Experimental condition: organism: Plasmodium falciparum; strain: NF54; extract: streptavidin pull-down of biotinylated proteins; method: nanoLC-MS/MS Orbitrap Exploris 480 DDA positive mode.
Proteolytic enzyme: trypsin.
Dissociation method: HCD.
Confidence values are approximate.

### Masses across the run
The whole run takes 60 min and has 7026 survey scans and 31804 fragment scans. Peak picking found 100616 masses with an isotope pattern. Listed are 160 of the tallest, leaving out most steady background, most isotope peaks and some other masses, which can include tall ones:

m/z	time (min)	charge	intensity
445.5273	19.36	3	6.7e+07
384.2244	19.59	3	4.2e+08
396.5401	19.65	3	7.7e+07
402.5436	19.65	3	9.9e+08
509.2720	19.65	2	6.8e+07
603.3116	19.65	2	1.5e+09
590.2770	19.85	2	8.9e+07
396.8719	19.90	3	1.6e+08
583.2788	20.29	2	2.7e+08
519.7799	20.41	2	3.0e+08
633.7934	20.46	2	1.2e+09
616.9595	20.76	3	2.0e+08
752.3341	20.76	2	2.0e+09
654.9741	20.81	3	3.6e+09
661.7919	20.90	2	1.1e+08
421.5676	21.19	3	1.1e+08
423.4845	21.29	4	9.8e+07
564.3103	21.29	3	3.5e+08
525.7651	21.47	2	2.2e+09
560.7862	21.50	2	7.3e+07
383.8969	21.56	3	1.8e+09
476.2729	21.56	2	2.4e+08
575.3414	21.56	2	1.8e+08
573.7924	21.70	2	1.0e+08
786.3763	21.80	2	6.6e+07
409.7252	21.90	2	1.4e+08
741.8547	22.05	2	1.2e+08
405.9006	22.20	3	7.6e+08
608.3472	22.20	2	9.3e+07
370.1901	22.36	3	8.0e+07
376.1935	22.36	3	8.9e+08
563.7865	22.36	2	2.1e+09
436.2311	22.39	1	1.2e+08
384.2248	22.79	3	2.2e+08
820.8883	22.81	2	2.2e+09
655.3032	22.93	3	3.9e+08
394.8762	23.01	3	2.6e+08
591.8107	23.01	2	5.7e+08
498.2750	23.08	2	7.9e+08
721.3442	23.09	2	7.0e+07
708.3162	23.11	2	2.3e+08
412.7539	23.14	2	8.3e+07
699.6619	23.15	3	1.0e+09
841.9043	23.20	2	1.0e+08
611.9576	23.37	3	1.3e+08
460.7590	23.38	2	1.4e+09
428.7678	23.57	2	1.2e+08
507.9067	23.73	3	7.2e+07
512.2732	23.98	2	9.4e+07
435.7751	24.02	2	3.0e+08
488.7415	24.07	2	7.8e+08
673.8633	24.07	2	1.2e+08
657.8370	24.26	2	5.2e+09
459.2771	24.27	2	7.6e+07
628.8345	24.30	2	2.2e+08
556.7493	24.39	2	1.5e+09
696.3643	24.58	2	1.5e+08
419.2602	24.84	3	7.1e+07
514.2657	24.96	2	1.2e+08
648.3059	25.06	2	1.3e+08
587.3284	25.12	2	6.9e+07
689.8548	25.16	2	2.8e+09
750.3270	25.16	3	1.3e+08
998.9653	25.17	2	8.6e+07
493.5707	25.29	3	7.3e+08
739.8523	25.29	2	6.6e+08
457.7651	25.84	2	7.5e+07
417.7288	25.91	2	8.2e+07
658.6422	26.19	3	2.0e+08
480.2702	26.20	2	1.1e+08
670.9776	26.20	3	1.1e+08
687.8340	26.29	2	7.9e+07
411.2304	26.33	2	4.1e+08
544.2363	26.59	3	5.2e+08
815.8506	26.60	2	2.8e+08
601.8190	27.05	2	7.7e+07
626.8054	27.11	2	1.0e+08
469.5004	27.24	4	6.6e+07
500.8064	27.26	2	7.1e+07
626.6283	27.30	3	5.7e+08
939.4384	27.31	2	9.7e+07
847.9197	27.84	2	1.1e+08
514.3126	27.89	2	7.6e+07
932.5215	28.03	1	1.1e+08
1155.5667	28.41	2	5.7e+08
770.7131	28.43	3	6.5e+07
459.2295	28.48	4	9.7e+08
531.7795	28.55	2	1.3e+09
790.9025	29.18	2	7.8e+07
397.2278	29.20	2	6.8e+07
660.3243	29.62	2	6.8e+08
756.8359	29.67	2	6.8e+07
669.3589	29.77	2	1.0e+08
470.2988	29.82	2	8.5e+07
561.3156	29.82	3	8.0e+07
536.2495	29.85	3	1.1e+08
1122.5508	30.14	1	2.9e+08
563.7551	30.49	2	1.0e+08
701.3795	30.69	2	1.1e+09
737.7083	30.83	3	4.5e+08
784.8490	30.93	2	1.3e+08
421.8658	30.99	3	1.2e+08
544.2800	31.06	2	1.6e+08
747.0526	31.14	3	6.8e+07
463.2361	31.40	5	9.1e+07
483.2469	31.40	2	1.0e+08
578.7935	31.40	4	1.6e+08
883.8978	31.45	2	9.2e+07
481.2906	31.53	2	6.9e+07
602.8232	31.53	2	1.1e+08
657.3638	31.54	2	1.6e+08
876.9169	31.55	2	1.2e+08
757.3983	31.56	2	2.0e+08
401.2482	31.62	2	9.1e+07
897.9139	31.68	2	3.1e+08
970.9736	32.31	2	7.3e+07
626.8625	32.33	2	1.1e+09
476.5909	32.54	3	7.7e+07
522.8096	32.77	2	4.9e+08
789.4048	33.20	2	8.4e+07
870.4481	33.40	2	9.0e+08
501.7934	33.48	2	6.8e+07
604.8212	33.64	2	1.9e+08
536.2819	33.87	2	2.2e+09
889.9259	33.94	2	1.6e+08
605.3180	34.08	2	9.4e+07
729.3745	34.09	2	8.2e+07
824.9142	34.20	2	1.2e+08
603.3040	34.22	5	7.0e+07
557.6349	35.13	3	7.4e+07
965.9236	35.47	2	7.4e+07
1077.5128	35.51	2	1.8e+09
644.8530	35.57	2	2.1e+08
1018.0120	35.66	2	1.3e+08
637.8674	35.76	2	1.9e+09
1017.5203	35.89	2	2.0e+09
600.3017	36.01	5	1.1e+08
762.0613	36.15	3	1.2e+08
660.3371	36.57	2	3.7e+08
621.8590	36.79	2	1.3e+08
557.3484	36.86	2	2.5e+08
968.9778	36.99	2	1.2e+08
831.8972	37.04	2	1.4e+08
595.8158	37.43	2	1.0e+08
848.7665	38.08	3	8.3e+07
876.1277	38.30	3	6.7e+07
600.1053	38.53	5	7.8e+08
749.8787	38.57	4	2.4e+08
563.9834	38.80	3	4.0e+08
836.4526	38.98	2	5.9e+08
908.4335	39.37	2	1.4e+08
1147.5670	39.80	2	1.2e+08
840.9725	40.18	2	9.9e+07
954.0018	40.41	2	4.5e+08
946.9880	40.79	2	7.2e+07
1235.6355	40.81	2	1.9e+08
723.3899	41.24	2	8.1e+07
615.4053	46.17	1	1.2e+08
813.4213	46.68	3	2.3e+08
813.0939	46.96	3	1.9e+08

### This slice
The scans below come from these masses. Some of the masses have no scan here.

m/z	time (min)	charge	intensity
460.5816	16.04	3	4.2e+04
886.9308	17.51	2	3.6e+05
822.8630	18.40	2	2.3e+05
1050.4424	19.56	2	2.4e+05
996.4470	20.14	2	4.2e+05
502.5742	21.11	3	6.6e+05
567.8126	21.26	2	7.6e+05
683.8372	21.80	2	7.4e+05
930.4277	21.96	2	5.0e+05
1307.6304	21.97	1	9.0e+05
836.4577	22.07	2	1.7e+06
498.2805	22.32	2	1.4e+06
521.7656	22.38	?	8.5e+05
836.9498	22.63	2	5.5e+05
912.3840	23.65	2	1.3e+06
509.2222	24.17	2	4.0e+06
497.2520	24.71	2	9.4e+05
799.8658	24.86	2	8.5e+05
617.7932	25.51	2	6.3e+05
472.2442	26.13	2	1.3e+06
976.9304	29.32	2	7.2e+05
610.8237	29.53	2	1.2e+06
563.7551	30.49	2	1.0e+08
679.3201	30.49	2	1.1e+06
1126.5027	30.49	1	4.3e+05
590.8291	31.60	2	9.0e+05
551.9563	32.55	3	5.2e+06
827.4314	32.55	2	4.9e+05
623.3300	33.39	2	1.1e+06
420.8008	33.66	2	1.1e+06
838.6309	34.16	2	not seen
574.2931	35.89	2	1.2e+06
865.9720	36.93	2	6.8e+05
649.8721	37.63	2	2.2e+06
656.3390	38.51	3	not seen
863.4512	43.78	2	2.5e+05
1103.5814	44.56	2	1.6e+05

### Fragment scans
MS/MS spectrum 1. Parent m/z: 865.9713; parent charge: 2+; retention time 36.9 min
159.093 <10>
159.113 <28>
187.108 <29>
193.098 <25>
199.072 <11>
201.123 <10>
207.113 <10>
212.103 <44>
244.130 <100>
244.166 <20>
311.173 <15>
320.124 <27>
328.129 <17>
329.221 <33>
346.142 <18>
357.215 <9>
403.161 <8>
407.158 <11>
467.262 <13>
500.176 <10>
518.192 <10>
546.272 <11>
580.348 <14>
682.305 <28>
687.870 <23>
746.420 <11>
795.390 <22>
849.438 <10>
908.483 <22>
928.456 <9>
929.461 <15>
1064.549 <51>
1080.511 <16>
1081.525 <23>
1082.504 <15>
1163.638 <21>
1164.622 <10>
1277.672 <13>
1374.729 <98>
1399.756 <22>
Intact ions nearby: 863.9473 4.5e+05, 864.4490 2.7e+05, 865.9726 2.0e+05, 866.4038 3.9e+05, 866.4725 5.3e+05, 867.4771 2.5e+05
Best match: SVGIPNVGVIIYNEEK 99%
Peaks accounted for: 244.130 b3 | 1374.729 y12 | 1064.549 y9 | 212.103 internal PN | 329.221 a4 | 187.108 b2 | 159.113 a2 | 682.305 y5 | 687.870 y12^2 | 795.390 y6 | 908.483 y7 | 1163.638 y10 | 311.173 internal PNV | 580.348 internal PNVGVI | 467.262 internal PNVGV | 1277.672 y11 | 407.158 internal YNE | 357.215 b4

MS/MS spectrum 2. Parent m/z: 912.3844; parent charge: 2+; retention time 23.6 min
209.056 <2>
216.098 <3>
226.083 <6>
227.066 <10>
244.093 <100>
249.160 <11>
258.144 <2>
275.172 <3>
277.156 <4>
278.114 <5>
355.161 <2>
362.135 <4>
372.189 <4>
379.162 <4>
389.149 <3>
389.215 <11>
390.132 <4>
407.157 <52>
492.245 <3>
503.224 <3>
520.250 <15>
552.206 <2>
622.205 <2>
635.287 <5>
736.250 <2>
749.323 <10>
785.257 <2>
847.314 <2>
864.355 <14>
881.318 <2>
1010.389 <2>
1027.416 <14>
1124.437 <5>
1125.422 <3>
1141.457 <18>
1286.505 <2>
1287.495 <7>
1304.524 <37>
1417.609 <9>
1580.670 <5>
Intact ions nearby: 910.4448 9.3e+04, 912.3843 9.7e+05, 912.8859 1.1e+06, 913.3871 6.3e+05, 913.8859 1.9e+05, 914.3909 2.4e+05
Best match: DQYIYNYDNDMNQK 99%
Peaks accounted for: 244.093 b2 | 407.157 b3 | 1304.524 b10 | 1141.457 y9 | 1027.416 y8 | 864.355 y7 | 389.215 y3 | 249.160 internal YI-CO | 227.066 b2-NH3 | 749.323 y6 | 1417.609 y11 | 1287.495 b10-NH3 | 226.083 b2-H2O | 1580.670 y12 | 635.287 y5 | 1124.437 y9-NH3 | 278.114 internal YN | 277.156 internal YI | 372.189 y3-NH3 | 390.132 b3-NH3 | 379.162 a3 | 216.098 a2 | 389.149 b3-H2O | 275.172 y2 | 503.224 y4-NH3 | 258.144 y2-NH3 | 1010.389 y8-NH3 | 1286.505 b10-H2O

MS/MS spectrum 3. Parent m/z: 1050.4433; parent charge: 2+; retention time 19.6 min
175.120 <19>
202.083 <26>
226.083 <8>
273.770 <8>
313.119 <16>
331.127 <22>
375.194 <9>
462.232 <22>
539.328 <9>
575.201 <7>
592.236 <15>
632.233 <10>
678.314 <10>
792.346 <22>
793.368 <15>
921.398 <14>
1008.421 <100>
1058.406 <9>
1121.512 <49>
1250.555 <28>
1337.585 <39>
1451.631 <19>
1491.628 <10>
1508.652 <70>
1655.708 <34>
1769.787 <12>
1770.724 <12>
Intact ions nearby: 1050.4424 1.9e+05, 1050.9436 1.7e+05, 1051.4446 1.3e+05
Best match: NSENFGNSEISENSESAER 99%
Peaks accounted for: 1008.421 y9 | 1508.652 y14 | 1121.512 y10 | 1337.585 y12 | 1655.708 y15 | 1250.555 y11 | 202.083 b2 | 792.346 y7 | 331.127 b3 | 462.232 y4 | 1451.631 y13 | 175.120 y1 | 313.119 b3-H2O | 592.236 b5 | 921.398 y8 | 678.314 y6 | 1491.628 y14-NH3 | 632.233 b6-NH3

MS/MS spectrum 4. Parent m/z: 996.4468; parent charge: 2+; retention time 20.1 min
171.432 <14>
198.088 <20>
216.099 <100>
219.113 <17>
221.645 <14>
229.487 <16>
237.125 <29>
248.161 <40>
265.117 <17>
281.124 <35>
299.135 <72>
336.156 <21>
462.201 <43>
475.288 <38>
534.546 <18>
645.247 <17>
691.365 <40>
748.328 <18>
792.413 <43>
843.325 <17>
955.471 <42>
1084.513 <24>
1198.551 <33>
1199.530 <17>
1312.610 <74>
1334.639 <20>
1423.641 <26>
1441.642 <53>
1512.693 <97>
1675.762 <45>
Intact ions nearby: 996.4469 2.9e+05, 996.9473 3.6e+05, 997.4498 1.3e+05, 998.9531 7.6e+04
Best match: NTTYAENNEYTSENITK 99%
Peaks accounted for: 216.099 b2 | 1512.693 y13 | 1312.610 y11 | 299.135 b3-H2O | 1441.642 y12 | 1675.762 y14 | 792.413 y7 | 462.201 b4-H2O | 955.471 y8 | 691.365 y6 | 248.161 y2 | 475.288 y4 | 1198.551 y10 | 237.125 internal TY-CO | 1423.641 y12-H2O | 1084.513 y9 | 336.156 internal TYA | 198.088 b2-H2O | 748.328 y13-NH3^2 | 265.117 internal TY

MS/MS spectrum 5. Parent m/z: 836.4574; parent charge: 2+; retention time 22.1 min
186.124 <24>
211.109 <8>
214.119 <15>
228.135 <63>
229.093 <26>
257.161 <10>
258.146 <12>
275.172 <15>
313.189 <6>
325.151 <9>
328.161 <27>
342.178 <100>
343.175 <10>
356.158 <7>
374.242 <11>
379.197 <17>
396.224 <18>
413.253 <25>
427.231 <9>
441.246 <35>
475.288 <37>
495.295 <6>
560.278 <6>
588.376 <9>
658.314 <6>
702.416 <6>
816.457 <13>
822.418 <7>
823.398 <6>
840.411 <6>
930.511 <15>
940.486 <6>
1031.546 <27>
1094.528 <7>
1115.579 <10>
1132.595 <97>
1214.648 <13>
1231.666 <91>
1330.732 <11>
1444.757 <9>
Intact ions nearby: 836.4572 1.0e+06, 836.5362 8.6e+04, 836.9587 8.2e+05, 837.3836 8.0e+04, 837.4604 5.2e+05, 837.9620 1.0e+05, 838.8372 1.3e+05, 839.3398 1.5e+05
Best match: INNVVTTNNNITVQK 99%
Peaks accounted for: 342.178 b3 | 1132.595 y10 | 1231.666 y11 | 228.135 b2 | 475.288 y4 | 441.246 b4 | 1031.546 y9 | 328.161 internal NNV | 229.093 internal NN | 413.253 a4 | 186.124 internal NV-CO | 930.511 y8 | 275.172 y2 | 214.119 internal NV | 1214.648 y11-NH3 | 816.457 y7 | 258.146 y2-NH3 | 1330.732 y12 | 374.242 y3 | 1115.579 y10-NH3 | 257.161 y2-H2O | 588.376 y5 | 325.151 b3-NH3 | 427.231 internal NNVV | 211.109 b2-NH3 | 313.189 internal NVV | 702.416 y6

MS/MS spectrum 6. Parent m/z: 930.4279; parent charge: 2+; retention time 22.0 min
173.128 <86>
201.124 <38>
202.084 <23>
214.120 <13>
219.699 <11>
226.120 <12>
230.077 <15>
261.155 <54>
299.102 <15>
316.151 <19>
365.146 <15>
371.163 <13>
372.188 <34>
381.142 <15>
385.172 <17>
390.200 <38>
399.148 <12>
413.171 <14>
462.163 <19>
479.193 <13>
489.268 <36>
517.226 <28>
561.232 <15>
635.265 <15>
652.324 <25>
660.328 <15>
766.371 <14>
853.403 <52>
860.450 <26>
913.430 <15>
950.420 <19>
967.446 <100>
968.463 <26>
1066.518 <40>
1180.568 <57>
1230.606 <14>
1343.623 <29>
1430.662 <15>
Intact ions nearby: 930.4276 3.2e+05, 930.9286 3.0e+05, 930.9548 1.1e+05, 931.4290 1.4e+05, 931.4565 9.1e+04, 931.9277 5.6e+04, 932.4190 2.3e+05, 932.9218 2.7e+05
Best match: SLDNSYNVNSNYVENK 99%
Peaks accounted for: 967.446 y8 | 173.128 a2 | 1180.568 y10 | 261.155 y2 | 853.403 y7 | 1066.518 y9 | 201.124 b2 | 390.200 y3 | 489.268 y4 | 372.188 y3-H2O | 1343.623 y11 | 517.226 b5 | 652.324 y5 | 202.084 internal NS | 316.151 b3 | 950.420 y8-NH3 | 230.077 internal DN | 1430.662 y12 | 365.146 internal NSY | 766.371 y6 | 413.171 b4-NH3 | 214.120 internal NV | 479.193 internal NSYN

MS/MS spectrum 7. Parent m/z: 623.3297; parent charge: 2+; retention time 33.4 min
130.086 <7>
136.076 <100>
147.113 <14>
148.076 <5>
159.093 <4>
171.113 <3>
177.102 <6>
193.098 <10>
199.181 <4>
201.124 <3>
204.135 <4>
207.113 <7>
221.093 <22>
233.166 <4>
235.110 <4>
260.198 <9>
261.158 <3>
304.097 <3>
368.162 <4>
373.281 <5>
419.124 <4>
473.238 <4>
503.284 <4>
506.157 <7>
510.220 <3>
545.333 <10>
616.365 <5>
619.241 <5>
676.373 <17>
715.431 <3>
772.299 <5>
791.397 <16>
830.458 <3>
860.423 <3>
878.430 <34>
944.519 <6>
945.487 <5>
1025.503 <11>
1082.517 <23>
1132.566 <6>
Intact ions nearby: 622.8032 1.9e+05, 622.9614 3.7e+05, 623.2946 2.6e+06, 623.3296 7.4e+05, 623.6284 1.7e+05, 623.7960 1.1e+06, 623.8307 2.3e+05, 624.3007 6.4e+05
Best match: IGMNDVIDQLK 99%
Peaks accounted for: 1082.517 b10-NH3 | 147.113 y1 | 260.198 y2 | 130.086 y1-NH3 | 944.519 y8 | 1132.566 y10 | 616.365 y5 | 503.284 y4 | 830.458 y7 | 171.113 b2 | 715.431 y6
Likely co-fragmented peptide: YGFSDMGDIIK, 2+, precursor 623.30. Ions: 221.093 b2 | 368.162 b3 | 373.281 y3 | 545.333 y5 | 676.373 y6 | 791.397 y7 | 878.430 y8 | 1025.503 y9

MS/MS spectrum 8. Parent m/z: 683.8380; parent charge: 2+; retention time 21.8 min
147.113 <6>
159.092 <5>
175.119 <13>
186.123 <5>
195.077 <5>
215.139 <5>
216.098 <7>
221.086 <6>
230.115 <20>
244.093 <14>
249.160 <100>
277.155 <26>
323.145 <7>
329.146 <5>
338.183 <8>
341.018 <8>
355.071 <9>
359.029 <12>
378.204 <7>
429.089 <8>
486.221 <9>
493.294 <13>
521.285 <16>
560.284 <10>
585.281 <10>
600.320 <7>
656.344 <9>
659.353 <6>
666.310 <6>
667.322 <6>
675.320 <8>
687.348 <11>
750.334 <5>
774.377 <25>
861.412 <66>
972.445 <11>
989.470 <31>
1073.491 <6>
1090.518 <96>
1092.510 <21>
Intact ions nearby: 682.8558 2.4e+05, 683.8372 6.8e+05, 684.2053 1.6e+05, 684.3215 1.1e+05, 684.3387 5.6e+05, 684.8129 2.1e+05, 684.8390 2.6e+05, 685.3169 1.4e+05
Best match: YITQSSSYVYR 99%
Peaks accounted for: 249.160 a2 | 1090.518 y9 | 861.412 y7 | 989.470 y8 | 277.155 b2 | 774.377 y6 | 230.115 internal TQ | 175.119 y1 | 972.445 y8-NH3 | 687.348 y5 | 675.320 precursor-NH3^2 | 338.183 y2 | 216.098 internal QS | 378.204 b3 | 600.320 y4 | 1073.491 y9-NH3 | 750.334 b7-NH3 | 215.139 internal IT

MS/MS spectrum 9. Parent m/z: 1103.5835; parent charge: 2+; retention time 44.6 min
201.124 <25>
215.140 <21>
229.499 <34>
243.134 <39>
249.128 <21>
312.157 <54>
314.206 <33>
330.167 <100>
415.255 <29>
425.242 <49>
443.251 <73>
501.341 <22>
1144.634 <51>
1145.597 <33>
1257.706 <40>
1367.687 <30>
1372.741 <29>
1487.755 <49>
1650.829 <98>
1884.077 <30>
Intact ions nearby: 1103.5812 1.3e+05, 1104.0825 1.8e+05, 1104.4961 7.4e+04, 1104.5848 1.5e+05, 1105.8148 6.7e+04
Best match: IESLIYDDIEASQDIAAVLK 90%
Peaks accounted for: 330.167 b3 | 1650.829 y15 | 443.251 b4 | 312.157 b3-H2O | 1144.634 y11 | 1487.755 y14 | 425.242 b4-H2O | 1257.706 y12 | 243.134 b2 | 314.206 internal SLI | 1372.741 y13 | 415.255 a4 | 201.124 internal SL | 501.341 y5 | 215.140 a2

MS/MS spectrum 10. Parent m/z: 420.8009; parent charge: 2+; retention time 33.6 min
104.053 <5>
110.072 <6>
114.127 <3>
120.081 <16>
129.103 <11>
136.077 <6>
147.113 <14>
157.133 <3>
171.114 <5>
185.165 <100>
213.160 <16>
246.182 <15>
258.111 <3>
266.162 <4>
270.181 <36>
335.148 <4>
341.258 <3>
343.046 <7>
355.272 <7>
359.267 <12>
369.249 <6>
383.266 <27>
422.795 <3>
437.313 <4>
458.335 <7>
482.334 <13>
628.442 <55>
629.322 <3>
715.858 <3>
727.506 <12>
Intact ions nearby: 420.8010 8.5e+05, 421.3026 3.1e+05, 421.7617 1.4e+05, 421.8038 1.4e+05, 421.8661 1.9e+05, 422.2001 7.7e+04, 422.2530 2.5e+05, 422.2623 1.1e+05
Best match: LVGLVLVK 99%
Peaks accounted for: 185.165 a2 | 628.442 y6 | 270.181 b3 | 383.266 b4 | 213.160 b2 | 246.182 y2 | 147.113 y1 | 482.334 b5 | 727.506 y7 | 359.267 y3 | 129.103 y1-H2O | 355.272 a4 | 458.335 y4 | 369.249 internal VGLV | 171.114 internal GL | 341.258 y3-H2O

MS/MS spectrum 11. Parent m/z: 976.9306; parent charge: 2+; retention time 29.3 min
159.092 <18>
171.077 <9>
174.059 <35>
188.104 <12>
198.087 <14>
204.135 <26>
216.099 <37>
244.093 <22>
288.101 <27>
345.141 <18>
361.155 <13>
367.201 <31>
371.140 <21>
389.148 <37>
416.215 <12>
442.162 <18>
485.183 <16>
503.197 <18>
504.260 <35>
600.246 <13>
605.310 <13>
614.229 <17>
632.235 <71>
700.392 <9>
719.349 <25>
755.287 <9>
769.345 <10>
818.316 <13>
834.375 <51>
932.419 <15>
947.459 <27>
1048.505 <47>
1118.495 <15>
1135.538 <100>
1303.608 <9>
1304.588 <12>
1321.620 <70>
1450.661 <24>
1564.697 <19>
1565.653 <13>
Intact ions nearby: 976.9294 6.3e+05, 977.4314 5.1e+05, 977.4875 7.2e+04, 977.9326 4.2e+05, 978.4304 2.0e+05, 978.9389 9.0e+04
Best match: [Acetyl]-MNTNEWSTIDNTHYGK 99%
Peaks accounted for: 1135.538 y10 | 632.235 b5 | 1321.620 y11 | 834.375 y7 | 1048.505 y9 | 389.148 b3 | 216.099 internal NT | 174.059 b1 | 504.260 y4 | 367.201 y3 | 288.101 b2 | 947.459 y8 | 204.135 y2 | 719.349 y6 | 1450.661 y12 | 244.093 internal NE | 371.140 b3-H2O | 1564.697 y13 | 345.141 internal TNE | 159.092 imm W | 503.197 b4 | 614.229 b5-H2O | 485.183 b4-H2O | 198.087 internal NT-H2O | 818.316 b6 | 605.310 y5 | 361.155 a3 | 1304.588 y11-NH3 | 188.104 internal NT-CO | 1303.608 y11-H2O

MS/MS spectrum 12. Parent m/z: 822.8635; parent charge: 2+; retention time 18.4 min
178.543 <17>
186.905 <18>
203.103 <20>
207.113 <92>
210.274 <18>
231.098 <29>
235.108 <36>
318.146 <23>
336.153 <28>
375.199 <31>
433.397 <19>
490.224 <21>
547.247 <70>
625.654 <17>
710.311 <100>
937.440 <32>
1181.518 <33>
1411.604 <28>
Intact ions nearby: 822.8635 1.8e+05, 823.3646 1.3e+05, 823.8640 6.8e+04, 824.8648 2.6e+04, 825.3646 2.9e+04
Best match: AYTEENNIYGDNNK 99%
Peaks accounted for: 710.311 y6 | 207.113 a2 | 547.247 y5 | 235.108 b2 | 937.440 y8 | 375.199 y3 | 231.098 internal TE | 336.153 b3 | 318.146 b3-H2O | 490.224 y4 | 203.103 internal TE-CO

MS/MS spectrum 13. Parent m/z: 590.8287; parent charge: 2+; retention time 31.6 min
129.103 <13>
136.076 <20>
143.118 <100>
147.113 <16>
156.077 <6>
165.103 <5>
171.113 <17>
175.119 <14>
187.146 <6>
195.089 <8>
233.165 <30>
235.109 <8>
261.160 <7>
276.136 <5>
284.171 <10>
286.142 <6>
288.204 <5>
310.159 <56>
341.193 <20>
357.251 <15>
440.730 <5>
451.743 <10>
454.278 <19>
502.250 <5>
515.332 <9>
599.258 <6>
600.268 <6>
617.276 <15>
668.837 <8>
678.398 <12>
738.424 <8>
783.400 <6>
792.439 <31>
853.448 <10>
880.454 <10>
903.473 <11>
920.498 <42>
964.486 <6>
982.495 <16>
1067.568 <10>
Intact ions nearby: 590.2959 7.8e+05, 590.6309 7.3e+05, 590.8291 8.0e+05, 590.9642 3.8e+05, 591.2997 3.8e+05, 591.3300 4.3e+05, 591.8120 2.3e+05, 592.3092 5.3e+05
Best match: LFQNYNLLR 99%
Peaks accounted for: 920.498 y7 | 792.439 y6 | 233.165 a2 | 136.076 imm Y | 175.119 y1 | 678.398 y5 | 903.473 y7-NH3 | 1067.568 y8 | 515.332 y4 | 261.160 b2 | 288.204 y2

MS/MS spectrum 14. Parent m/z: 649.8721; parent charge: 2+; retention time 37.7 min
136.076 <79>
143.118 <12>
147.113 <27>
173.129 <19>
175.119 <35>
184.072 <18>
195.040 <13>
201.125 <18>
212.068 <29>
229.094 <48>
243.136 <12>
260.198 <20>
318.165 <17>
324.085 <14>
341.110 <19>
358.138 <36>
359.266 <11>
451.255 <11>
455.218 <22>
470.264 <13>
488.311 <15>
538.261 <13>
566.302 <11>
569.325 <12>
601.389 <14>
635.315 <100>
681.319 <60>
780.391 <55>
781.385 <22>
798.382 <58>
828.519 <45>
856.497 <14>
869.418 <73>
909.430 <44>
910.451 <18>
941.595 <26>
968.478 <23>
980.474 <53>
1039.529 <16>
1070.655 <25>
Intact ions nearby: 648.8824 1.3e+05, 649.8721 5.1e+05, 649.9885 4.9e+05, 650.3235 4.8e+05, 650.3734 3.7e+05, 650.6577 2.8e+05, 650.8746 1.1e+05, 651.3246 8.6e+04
Best match: NNEINLLEVIK 99%
Peaks accounted for: 681.319 b6-NH3 | 229.094 b2 | 828.519 y7 | 358.138 b3 | 212.068 b2-NH3 | 147.113 y1 | 941.595 y8 | 1070.655 y9 | 260.198 y2 | 341.110 b3-NH3 | 1039.529 b9 | 488.311 y4 | 601.389 y5 | 470.264 internal EINL | 359.266 y3
Likely co-fragmented peptide: HSLIDDVEAVAYPSFER, 3+, precursor 649.99. Ions: 175.119 y1 | 538.261 y4 | 635.315 y5 | 780.391 b7 | 798.382 y6 | 869.418 y7 | 909.430 b8 | 980.474 b9

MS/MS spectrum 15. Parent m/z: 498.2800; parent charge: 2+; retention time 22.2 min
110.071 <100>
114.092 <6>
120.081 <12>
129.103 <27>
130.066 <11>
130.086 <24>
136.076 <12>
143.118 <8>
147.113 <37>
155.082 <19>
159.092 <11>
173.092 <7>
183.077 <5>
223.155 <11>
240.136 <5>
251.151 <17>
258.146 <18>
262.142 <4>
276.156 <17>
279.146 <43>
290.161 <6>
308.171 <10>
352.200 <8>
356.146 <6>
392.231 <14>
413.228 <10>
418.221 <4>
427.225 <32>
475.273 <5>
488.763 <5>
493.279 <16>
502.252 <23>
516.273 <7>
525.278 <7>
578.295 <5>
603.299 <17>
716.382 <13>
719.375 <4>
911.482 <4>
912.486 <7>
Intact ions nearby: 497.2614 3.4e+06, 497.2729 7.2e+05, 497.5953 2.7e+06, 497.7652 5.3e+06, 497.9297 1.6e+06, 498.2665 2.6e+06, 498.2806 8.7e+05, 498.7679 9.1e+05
Best match: GIHIEAIDK 99%
Peaks accounted for: 110.071 imm H | 279.146 y5-H2O^2 | 147.113 y1 | 129.103 y1-H2O | 130.086 y1-NH3 | 251.151 internal IH | 493.279 internal IHIE | 223.155 internal IH-CO | 413.228 y7^2 | 308.171 b3 | 143.118 a2 | 290.161 b3-H2O | 262.142 y2

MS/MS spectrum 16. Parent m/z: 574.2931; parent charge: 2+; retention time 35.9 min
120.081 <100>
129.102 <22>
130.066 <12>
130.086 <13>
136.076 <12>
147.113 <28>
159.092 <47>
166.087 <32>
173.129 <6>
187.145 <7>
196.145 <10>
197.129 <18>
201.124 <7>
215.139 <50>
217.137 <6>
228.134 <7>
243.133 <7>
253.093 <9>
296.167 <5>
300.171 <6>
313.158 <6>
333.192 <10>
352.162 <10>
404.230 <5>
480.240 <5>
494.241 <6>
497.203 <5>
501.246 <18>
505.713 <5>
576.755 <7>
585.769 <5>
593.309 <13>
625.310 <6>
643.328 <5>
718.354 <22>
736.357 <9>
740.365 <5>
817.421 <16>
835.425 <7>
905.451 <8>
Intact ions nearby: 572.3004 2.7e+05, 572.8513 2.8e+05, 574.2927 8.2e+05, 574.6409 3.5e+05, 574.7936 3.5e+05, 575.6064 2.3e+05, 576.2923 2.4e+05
Best match: EIAAVHDVFF 60%; or other 40%
Peaks accounted for: 120.081 imm F | 215.139 a2 | 166.087 y1 | 718.354 b7-H2O | 817.421 b8-H2O | 352.162 internal VHD | 253.093 internal HD | 736.357 b7 | 905.451 y8 | 243.133 b2 | 835.425 b8 | 313.158 y2

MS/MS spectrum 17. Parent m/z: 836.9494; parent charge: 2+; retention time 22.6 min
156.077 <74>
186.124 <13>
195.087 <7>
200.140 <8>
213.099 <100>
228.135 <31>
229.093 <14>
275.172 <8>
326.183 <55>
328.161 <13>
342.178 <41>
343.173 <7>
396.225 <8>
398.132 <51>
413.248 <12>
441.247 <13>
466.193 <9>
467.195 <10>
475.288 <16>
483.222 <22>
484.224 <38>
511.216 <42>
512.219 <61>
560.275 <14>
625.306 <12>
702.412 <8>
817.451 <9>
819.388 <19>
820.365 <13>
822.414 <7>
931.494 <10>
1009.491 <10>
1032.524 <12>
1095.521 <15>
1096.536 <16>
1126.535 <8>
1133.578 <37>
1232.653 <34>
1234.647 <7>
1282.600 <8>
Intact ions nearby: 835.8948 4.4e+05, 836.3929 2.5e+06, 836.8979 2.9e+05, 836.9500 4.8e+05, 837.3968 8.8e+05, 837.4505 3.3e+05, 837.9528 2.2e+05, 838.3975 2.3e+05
Relative to scan 5, the neutral mass is about 0.98 Da heavier. Recurring here: scan 5's b2, b3, b4, y2, y4 and y6. Shifted by that mass: scan 5's y7 to 817.451, y8 to 931.494, y9 to 1032.524, y10 to 1133.578, y11 to 1232.653.
Best match: INNVVTTNN[Deamidated]NITVQK 80%; or INNVVTTNNN[Deamidated]ITVQK 10%; or INNVVTTN[Deamidated]NNITVQK 10%
These differ only in where the modification sits.
Fragments explained for the leading candidate: 342.178 b3 | 1133.578 y10 | 1232.653 y11 | 228.135 b2 | 475.288 y4 | 441.247 b4 | 328.161 internal NNV | 1032.524 y9 | 931.494 y8 | 817.451 y7 | 275.172 y2 | 702.412 y6 | 200.140 a2

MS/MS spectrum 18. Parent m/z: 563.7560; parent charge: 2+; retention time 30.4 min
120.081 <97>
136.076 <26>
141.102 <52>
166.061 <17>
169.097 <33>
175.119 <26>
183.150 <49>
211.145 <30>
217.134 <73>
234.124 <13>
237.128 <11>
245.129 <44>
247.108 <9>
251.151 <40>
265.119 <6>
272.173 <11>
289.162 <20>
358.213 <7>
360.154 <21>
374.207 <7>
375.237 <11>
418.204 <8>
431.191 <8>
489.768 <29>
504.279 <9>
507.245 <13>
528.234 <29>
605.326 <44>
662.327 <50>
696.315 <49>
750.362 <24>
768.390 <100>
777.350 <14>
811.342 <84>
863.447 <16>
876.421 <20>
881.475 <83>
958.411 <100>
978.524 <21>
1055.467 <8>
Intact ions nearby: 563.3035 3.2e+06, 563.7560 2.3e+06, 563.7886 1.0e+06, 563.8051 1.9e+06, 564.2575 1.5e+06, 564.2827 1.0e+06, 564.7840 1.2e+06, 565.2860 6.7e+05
Best match: APFDMFENR 99%
Peaks accounted for: 958.411 y7 | 120.081 imm F | 811.342 y6 | 141.102 a2 | 696.315 y5 | 169.097 b2 | 528.234 y8^2 | 175.119 y1 | 360.154 internal PFD | 289.162 y2 | 1055.467 y8 | 418.204 y3 | 431.191 b4

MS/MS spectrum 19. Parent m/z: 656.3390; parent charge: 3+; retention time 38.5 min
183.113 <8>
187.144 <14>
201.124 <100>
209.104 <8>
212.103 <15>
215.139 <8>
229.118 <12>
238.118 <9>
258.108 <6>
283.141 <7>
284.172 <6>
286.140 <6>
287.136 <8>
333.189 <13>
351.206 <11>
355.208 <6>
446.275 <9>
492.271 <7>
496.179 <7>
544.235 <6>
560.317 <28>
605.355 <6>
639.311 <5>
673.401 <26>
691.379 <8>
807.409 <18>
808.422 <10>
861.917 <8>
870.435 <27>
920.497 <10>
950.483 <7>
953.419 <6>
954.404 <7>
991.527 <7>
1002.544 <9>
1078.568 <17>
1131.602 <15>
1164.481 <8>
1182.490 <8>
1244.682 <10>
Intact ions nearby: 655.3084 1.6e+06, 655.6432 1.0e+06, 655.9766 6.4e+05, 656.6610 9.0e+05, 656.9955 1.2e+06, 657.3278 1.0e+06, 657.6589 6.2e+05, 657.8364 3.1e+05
Best match: DLGNGEHLEDTILNITGR 90%
Peaks accounted for: 201.124 a2 | 560.317 y5 | 673.401 y6 | 1131.602 y10 | 187.144 internal TI-CO | 333.189 y3 | 229.118 b2 | 1244.682 y11 | 446.275 y4 | 1164.481 b11-NH3 | 215.139 internal TI | 691.379 y12^2 | 286.140 b3

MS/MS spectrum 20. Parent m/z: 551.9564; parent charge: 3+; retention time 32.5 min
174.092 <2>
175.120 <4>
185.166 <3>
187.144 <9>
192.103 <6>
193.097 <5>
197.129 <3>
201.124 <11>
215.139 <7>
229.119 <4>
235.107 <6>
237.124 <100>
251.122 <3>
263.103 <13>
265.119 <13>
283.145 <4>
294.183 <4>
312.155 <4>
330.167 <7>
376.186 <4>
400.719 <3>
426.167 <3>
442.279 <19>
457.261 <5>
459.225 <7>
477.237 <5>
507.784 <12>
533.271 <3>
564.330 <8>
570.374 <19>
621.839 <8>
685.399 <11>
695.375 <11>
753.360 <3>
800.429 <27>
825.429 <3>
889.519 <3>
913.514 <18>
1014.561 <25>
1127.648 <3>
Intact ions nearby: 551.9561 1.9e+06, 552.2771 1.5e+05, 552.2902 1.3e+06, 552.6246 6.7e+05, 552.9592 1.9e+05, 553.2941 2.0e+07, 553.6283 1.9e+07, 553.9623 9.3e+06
Best match: TYFDITIDDKPLGR 99%
Peaks accounted for: 237.124 a2 | 800.429 y7 | 1014.561 y9 | 442.279 y4 | 570.374 y5 | 913.514 y8 | 263.103 internal FD | 265.119 b2 | 507.784 y9^2 | 695.375 y12^2 | 685.399 y6 | 201.124 internal DI-CO | 187.144 internal IT-CO | 564.330 y10^2 | 621.839 y11^2 | 215.139 internal IT | 330.167 internal DIT | 235.107 internal FD-CO | 457.261 y8^2 | 477.237 internal FDIT | 175.120 y1 | 229.119 internal DI | 312.155 internal DIT-H2O | 376.186 internal FDI | 1127.648 y10 | 426.167 internal YFD | 400.719 y7^2 | 197.129 internal IT-H2O

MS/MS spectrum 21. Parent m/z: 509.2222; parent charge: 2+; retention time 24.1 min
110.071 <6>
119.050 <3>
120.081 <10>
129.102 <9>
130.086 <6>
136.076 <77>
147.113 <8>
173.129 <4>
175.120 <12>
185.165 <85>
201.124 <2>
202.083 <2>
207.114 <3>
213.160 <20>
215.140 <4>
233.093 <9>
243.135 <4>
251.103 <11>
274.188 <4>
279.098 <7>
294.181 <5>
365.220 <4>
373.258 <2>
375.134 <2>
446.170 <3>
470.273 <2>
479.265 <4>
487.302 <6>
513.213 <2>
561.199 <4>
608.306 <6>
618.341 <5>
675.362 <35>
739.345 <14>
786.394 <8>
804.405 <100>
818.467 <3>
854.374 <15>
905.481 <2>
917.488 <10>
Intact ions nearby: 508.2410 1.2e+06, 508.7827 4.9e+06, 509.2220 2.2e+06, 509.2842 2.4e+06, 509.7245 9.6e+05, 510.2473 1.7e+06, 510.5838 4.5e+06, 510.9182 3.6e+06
Best match: YDMENAFK 99%
Peaks accounted for: 136.076 imm Y | 854.374 y7 | 739.345 y6 | 251.103 a2 | 120.081 imm F | 129.102 y1-H2O | 147.113 y1 | 279.098 b2 | 608.306 y5 | 130.086 y1-NH3 | 294.181 y2 | 479.265 y4 | 365.220 y3 | 446.170 internal MENA | 375.134 internal MEN

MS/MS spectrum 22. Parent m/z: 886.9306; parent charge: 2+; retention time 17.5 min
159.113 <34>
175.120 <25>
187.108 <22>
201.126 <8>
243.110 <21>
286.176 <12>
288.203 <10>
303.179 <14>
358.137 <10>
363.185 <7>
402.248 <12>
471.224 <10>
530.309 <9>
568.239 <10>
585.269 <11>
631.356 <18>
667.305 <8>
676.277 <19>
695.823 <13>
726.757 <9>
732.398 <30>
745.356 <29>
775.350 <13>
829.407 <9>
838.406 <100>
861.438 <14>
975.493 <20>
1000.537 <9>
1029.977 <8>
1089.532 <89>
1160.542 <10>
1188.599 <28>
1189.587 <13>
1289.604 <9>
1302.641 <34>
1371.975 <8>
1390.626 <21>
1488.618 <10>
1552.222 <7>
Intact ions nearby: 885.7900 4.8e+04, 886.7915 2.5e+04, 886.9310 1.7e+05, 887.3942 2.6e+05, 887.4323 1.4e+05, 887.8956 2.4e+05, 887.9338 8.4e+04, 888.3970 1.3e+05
Best match: LDNQNVNNETTQNIR 99%
Peaks accounted for: 1089.532 y9 | 1302.641 y11 | 732.398 y6 | 1188.599 y10 | 175.120 y1 | 243.110 internal NQ | 975.493 y8 | 631.356 y5 | 861.438 y7 | 402.248 y3 | 585.269 b5 | 471.224 b4 | 288.203 y2 | 358.137 internal DNQ | 568.239 b5-NH3 | 530.309 y4 | 667.305 b6-NH3 | 201.126 a2

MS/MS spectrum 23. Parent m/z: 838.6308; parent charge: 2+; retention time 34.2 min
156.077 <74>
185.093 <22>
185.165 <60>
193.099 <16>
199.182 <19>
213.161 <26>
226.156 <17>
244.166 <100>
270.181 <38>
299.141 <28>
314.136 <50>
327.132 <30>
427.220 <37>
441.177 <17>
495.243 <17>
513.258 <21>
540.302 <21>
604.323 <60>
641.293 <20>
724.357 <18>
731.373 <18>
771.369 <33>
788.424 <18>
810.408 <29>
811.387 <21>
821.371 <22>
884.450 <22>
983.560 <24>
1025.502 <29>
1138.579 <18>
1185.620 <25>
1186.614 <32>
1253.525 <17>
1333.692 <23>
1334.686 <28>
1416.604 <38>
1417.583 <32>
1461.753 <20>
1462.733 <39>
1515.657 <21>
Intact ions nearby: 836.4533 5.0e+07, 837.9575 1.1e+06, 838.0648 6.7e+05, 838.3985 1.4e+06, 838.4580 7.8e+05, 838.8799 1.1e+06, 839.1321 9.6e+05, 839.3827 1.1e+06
Best match: no peptide assigned

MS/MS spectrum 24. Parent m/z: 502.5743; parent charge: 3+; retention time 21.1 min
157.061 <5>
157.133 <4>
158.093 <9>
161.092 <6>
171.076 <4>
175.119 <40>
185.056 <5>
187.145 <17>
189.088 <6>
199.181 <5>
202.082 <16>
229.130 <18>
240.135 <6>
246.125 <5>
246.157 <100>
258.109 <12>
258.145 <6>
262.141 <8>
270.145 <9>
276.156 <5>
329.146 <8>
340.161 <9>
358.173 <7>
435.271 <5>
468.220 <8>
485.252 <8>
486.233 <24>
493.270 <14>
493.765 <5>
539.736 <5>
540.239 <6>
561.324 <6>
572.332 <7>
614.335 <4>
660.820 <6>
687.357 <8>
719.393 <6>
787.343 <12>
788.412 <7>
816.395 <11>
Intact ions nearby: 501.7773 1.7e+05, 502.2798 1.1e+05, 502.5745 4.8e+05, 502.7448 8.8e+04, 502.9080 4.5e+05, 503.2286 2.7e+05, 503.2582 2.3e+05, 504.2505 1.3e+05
Best match: SNLLYQHMNEEK 90%
Peaks accounted for: 202.082 b2 | 787.343 y6 | 258.145 y2-H2O | 540.239 y8^2 isotope | 185.056 b2-NH3 | 276.156 y2 | 539.736 y8^2

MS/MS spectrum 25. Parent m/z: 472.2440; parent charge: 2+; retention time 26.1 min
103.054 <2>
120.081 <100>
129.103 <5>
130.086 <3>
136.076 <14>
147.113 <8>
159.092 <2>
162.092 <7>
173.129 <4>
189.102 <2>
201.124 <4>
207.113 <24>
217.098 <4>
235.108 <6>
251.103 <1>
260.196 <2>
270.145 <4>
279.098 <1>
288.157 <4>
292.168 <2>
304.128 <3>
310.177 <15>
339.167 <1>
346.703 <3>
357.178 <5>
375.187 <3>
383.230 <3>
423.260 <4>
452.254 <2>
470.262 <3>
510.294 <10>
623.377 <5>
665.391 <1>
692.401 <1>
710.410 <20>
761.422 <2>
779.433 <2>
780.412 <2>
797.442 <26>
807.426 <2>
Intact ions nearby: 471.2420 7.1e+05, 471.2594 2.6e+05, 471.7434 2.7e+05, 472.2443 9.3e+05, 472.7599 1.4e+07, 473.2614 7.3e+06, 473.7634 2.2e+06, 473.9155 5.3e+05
Best match: YDYIEIK 90%
Peaks accounted for: 136.076 imm Y | 147.113 y1 | 129.103 y1-H2O | 130.086 y1-NH3 | 780.412 y6 | 260.196 y2 | 251.103 a2 | 279.098 b2 | 665.391 y5

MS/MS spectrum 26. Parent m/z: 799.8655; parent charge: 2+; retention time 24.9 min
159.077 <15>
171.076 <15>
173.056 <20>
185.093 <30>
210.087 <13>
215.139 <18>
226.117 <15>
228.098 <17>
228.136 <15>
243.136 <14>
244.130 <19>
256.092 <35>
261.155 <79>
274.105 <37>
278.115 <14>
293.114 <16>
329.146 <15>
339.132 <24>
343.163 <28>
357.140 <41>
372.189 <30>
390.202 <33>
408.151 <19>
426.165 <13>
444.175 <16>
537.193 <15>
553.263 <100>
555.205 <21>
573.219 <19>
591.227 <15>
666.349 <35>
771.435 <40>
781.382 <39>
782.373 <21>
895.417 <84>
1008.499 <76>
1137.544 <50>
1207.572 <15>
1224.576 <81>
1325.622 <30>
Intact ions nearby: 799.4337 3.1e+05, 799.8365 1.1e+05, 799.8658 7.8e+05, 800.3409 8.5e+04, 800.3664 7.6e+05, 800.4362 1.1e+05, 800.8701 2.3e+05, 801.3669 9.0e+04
Best match: N[Deamidated]GTTSEINDIYENK 99%
Peaks accounted for: 553.263 y4 | 895.417 y7 | 1224.576 y10 | 261.155 y2 | 1008.499 y8 | 1137.544 y9 | 357.140 b4-H2O | 781.382 y6 | 274.105 b3 | 666.349 y5 | 256.092 b3-H2O | 390.202 y3 | 1325.622 y11 | 372.189 y3-H2O | 343.163 internal IND | 173.056 b2 | 244.130 y2-NH3 | 573.219 b6-H2O | 215.139 internal EI-CO | 293.114 internal YE | 444.175 b5-H2O | 159.077 internal GT | 591.227 b6 | 228.136 internal IN | 243.136 internal EI

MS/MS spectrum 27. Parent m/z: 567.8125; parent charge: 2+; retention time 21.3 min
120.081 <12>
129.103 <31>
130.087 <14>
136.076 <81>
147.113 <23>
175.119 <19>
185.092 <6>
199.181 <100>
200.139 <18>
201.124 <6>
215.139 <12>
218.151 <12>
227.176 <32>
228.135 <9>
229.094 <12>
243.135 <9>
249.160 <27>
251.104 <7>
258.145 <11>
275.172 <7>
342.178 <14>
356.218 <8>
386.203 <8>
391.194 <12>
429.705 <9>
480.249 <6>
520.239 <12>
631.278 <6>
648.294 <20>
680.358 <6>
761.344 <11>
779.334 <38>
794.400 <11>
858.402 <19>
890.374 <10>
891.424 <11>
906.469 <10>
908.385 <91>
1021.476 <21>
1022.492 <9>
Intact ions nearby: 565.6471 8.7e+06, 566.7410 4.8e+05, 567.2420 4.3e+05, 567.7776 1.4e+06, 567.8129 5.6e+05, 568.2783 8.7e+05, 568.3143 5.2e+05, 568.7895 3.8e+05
Best match: IINNIYEQK 90%
Peaks accounted for: 199.181 a2 | 136.076 imm Y | 227.176 b2 | 129.103 y1-H2O | 147.113 y1 | 342.178 internal INN | 130.087 y1-NH3 | 520.239 internal NIYE | 258.145 y2-NH3 | 891.424 y7-NH3 | 794.400 y6 | 386.203 y3-H2O | 275.172 y2 | 680.358 y5

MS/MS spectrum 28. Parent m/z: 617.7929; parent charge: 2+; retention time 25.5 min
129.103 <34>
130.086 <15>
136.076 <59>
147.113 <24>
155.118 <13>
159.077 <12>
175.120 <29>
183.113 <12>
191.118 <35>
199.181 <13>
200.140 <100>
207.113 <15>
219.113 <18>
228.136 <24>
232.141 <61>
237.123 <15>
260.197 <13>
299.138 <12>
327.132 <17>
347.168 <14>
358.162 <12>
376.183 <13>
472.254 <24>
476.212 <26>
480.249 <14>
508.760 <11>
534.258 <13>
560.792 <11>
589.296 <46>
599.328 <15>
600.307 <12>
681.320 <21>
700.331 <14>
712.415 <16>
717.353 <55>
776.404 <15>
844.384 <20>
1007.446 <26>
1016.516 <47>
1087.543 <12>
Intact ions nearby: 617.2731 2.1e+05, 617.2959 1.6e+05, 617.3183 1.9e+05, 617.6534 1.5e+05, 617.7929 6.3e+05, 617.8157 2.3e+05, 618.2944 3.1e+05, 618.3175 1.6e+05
Best match: NIYYFSANDK 99%
Peaks accounted for: 200.140 a2 | 136.076 imm Y | 129.103 y1-H2O | 1007.446 y8 | 147.113 y1 | 228.136 b2 | 681.320 y6 | 844.384 y7 | 130.086 y1-NH3 | 376.183 y3 | 534.258 y5

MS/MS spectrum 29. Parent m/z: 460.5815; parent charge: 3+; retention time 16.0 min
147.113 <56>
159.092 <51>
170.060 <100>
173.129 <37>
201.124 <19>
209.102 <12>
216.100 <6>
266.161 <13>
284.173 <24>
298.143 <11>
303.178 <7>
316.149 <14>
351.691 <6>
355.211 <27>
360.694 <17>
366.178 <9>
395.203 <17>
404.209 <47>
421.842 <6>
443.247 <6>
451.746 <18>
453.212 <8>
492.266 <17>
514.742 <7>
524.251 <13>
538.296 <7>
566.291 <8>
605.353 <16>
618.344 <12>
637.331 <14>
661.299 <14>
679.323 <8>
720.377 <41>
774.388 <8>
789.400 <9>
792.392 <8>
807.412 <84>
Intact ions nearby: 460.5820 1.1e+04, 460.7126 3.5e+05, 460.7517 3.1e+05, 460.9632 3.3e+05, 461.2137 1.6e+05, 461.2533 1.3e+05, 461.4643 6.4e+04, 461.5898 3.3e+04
Best match: no confident match

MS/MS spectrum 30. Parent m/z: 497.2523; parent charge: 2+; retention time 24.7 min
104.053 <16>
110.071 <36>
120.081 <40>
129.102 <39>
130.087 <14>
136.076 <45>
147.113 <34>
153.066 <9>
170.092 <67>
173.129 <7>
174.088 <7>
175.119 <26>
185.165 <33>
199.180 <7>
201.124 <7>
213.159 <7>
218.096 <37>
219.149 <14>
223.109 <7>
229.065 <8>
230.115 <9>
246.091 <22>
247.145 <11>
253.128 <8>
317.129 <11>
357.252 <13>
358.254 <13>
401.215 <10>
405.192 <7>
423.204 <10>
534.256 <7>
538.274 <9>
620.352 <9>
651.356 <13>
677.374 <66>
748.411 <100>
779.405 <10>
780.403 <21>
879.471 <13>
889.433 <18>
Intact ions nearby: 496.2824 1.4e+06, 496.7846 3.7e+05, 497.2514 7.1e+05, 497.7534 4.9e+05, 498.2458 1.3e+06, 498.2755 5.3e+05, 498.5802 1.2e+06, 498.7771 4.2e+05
Best match: NMAGGFLQR 98%
Peaks accounted for: 748.411 y7 | 677.374 y6 | 120.081 imm F | 218.096 a2 | 175.119 y1 | 246.091 b2 | 104.053 imm M | 317.129 b3 | 620.352 y5 | 229.065 b2-NH3

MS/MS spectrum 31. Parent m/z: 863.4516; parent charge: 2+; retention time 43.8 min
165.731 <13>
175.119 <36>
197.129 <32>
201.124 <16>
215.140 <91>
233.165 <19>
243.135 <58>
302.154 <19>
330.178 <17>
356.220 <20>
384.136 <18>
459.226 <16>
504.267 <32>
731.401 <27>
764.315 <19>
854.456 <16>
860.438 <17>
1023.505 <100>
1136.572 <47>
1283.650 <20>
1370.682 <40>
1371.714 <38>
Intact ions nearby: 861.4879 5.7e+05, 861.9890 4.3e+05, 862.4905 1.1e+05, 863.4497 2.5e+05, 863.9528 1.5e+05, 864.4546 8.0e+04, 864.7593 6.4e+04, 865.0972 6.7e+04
Best match: EILSFLYENIDELK 99%
Peaks accounted for: 1023.505 y8 | 215.140 a2 | 243.135 b2 | 1136.572 y9 | 1370.682 y11 | 504.267 y4 | 731.401 y6 | 356.220 b3 | 1283.650 y10 | 860.438 y7 | 854.456 precursor-H2O^2 | 201.124 internal LS

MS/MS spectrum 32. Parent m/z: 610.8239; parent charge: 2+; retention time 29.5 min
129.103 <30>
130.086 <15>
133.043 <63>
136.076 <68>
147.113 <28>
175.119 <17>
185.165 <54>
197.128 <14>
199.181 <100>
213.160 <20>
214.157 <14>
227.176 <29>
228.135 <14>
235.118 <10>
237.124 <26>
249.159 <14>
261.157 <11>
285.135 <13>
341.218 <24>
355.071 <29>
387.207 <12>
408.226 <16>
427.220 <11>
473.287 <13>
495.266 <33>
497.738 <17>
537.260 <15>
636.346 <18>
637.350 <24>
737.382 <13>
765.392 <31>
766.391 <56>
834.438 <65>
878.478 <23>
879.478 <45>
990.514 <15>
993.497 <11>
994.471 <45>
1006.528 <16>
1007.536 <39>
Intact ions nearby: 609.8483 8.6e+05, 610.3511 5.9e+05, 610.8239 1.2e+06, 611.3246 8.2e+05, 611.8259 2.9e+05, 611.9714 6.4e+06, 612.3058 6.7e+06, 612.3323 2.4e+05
Best match: LIC[Carbamidomethyl]PSIEFNK 99%
Peaks accounted for: 199.181 a2 | 834.438 y7 | 133.043 imm C(cam) | 994.471 y8 | 129.103 y1-H2O | 227.176 b2 | 147.113 y1 | 497.738 y8^2 | 408.226 y3 | 130.086 y1-NH3 | 737.382 y6 | 387.207 b3 | 427.220 internal PSIE | 261.157 y2
Likely co-fragmented peptide: LVQIEYALNR, 2+, precursor 609.85. Ions: 175.119 y1 | 213.160 b2 | 341.218 b3 | 473.287 y4 | 636.346 y5 | 765.392 y6 | 878.478 y7 | 1006.528 y8

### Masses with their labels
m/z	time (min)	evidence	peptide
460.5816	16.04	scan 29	no label
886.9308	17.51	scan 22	LDNQNVNNETTQNIR
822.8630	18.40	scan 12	AYTEENNIYGDNNK
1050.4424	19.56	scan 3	NSENFGNSEISENSESAER
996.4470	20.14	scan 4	NTTYAENNEYTSENITK
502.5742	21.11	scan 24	SNLLYQHMNEEK
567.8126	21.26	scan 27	IINNIYEQK
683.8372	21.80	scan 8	YITQSSSYVYR
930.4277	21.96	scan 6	SLDNSYNVNSNYVENK
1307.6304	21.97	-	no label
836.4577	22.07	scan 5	INNVVTTNNNITVQK
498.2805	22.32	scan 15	GIHIEAIDK
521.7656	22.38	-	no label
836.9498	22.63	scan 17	INNVVTTNN[Deamidated]NITVQK (site uncertain)
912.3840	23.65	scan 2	DQYIYNYDNDMNQK
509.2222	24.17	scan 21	YDMENAFK
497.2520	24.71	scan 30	NMAGGFLQR
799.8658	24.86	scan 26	N[Deamidated]GTTSEINDIYENK
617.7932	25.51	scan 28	NIYYFSANDK
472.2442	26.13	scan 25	YDYIEIK
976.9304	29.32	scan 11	[Acetyl]-MNTNEWSTIDNTHYGK
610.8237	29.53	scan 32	LIC[Carbamidomethyl]PSIEFNK
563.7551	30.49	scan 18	APFDMFENR
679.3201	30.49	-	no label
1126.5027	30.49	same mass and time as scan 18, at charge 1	APFDMFENR
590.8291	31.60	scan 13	LFQNYNLLR
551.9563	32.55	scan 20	TYFDITIDDKPLGR
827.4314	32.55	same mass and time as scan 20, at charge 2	TYFDITIDDKPLGR
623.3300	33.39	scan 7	IGMNDVIDQLK
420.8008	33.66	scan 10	LVGLVLVK
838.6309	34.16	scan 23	no label
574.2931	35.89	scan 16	EIAAVHDVFF (uncertain)
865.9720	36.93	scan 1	SVGIPNVGVIIYNEEK
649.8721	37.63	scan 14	NNEINLLEVIK
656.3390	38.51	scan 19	DLGNGEHLEDTILNITGR
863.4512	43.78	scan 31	EILSFLYENIDELK
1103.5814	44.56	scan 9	IESLIYDDIEASQDIAAVLK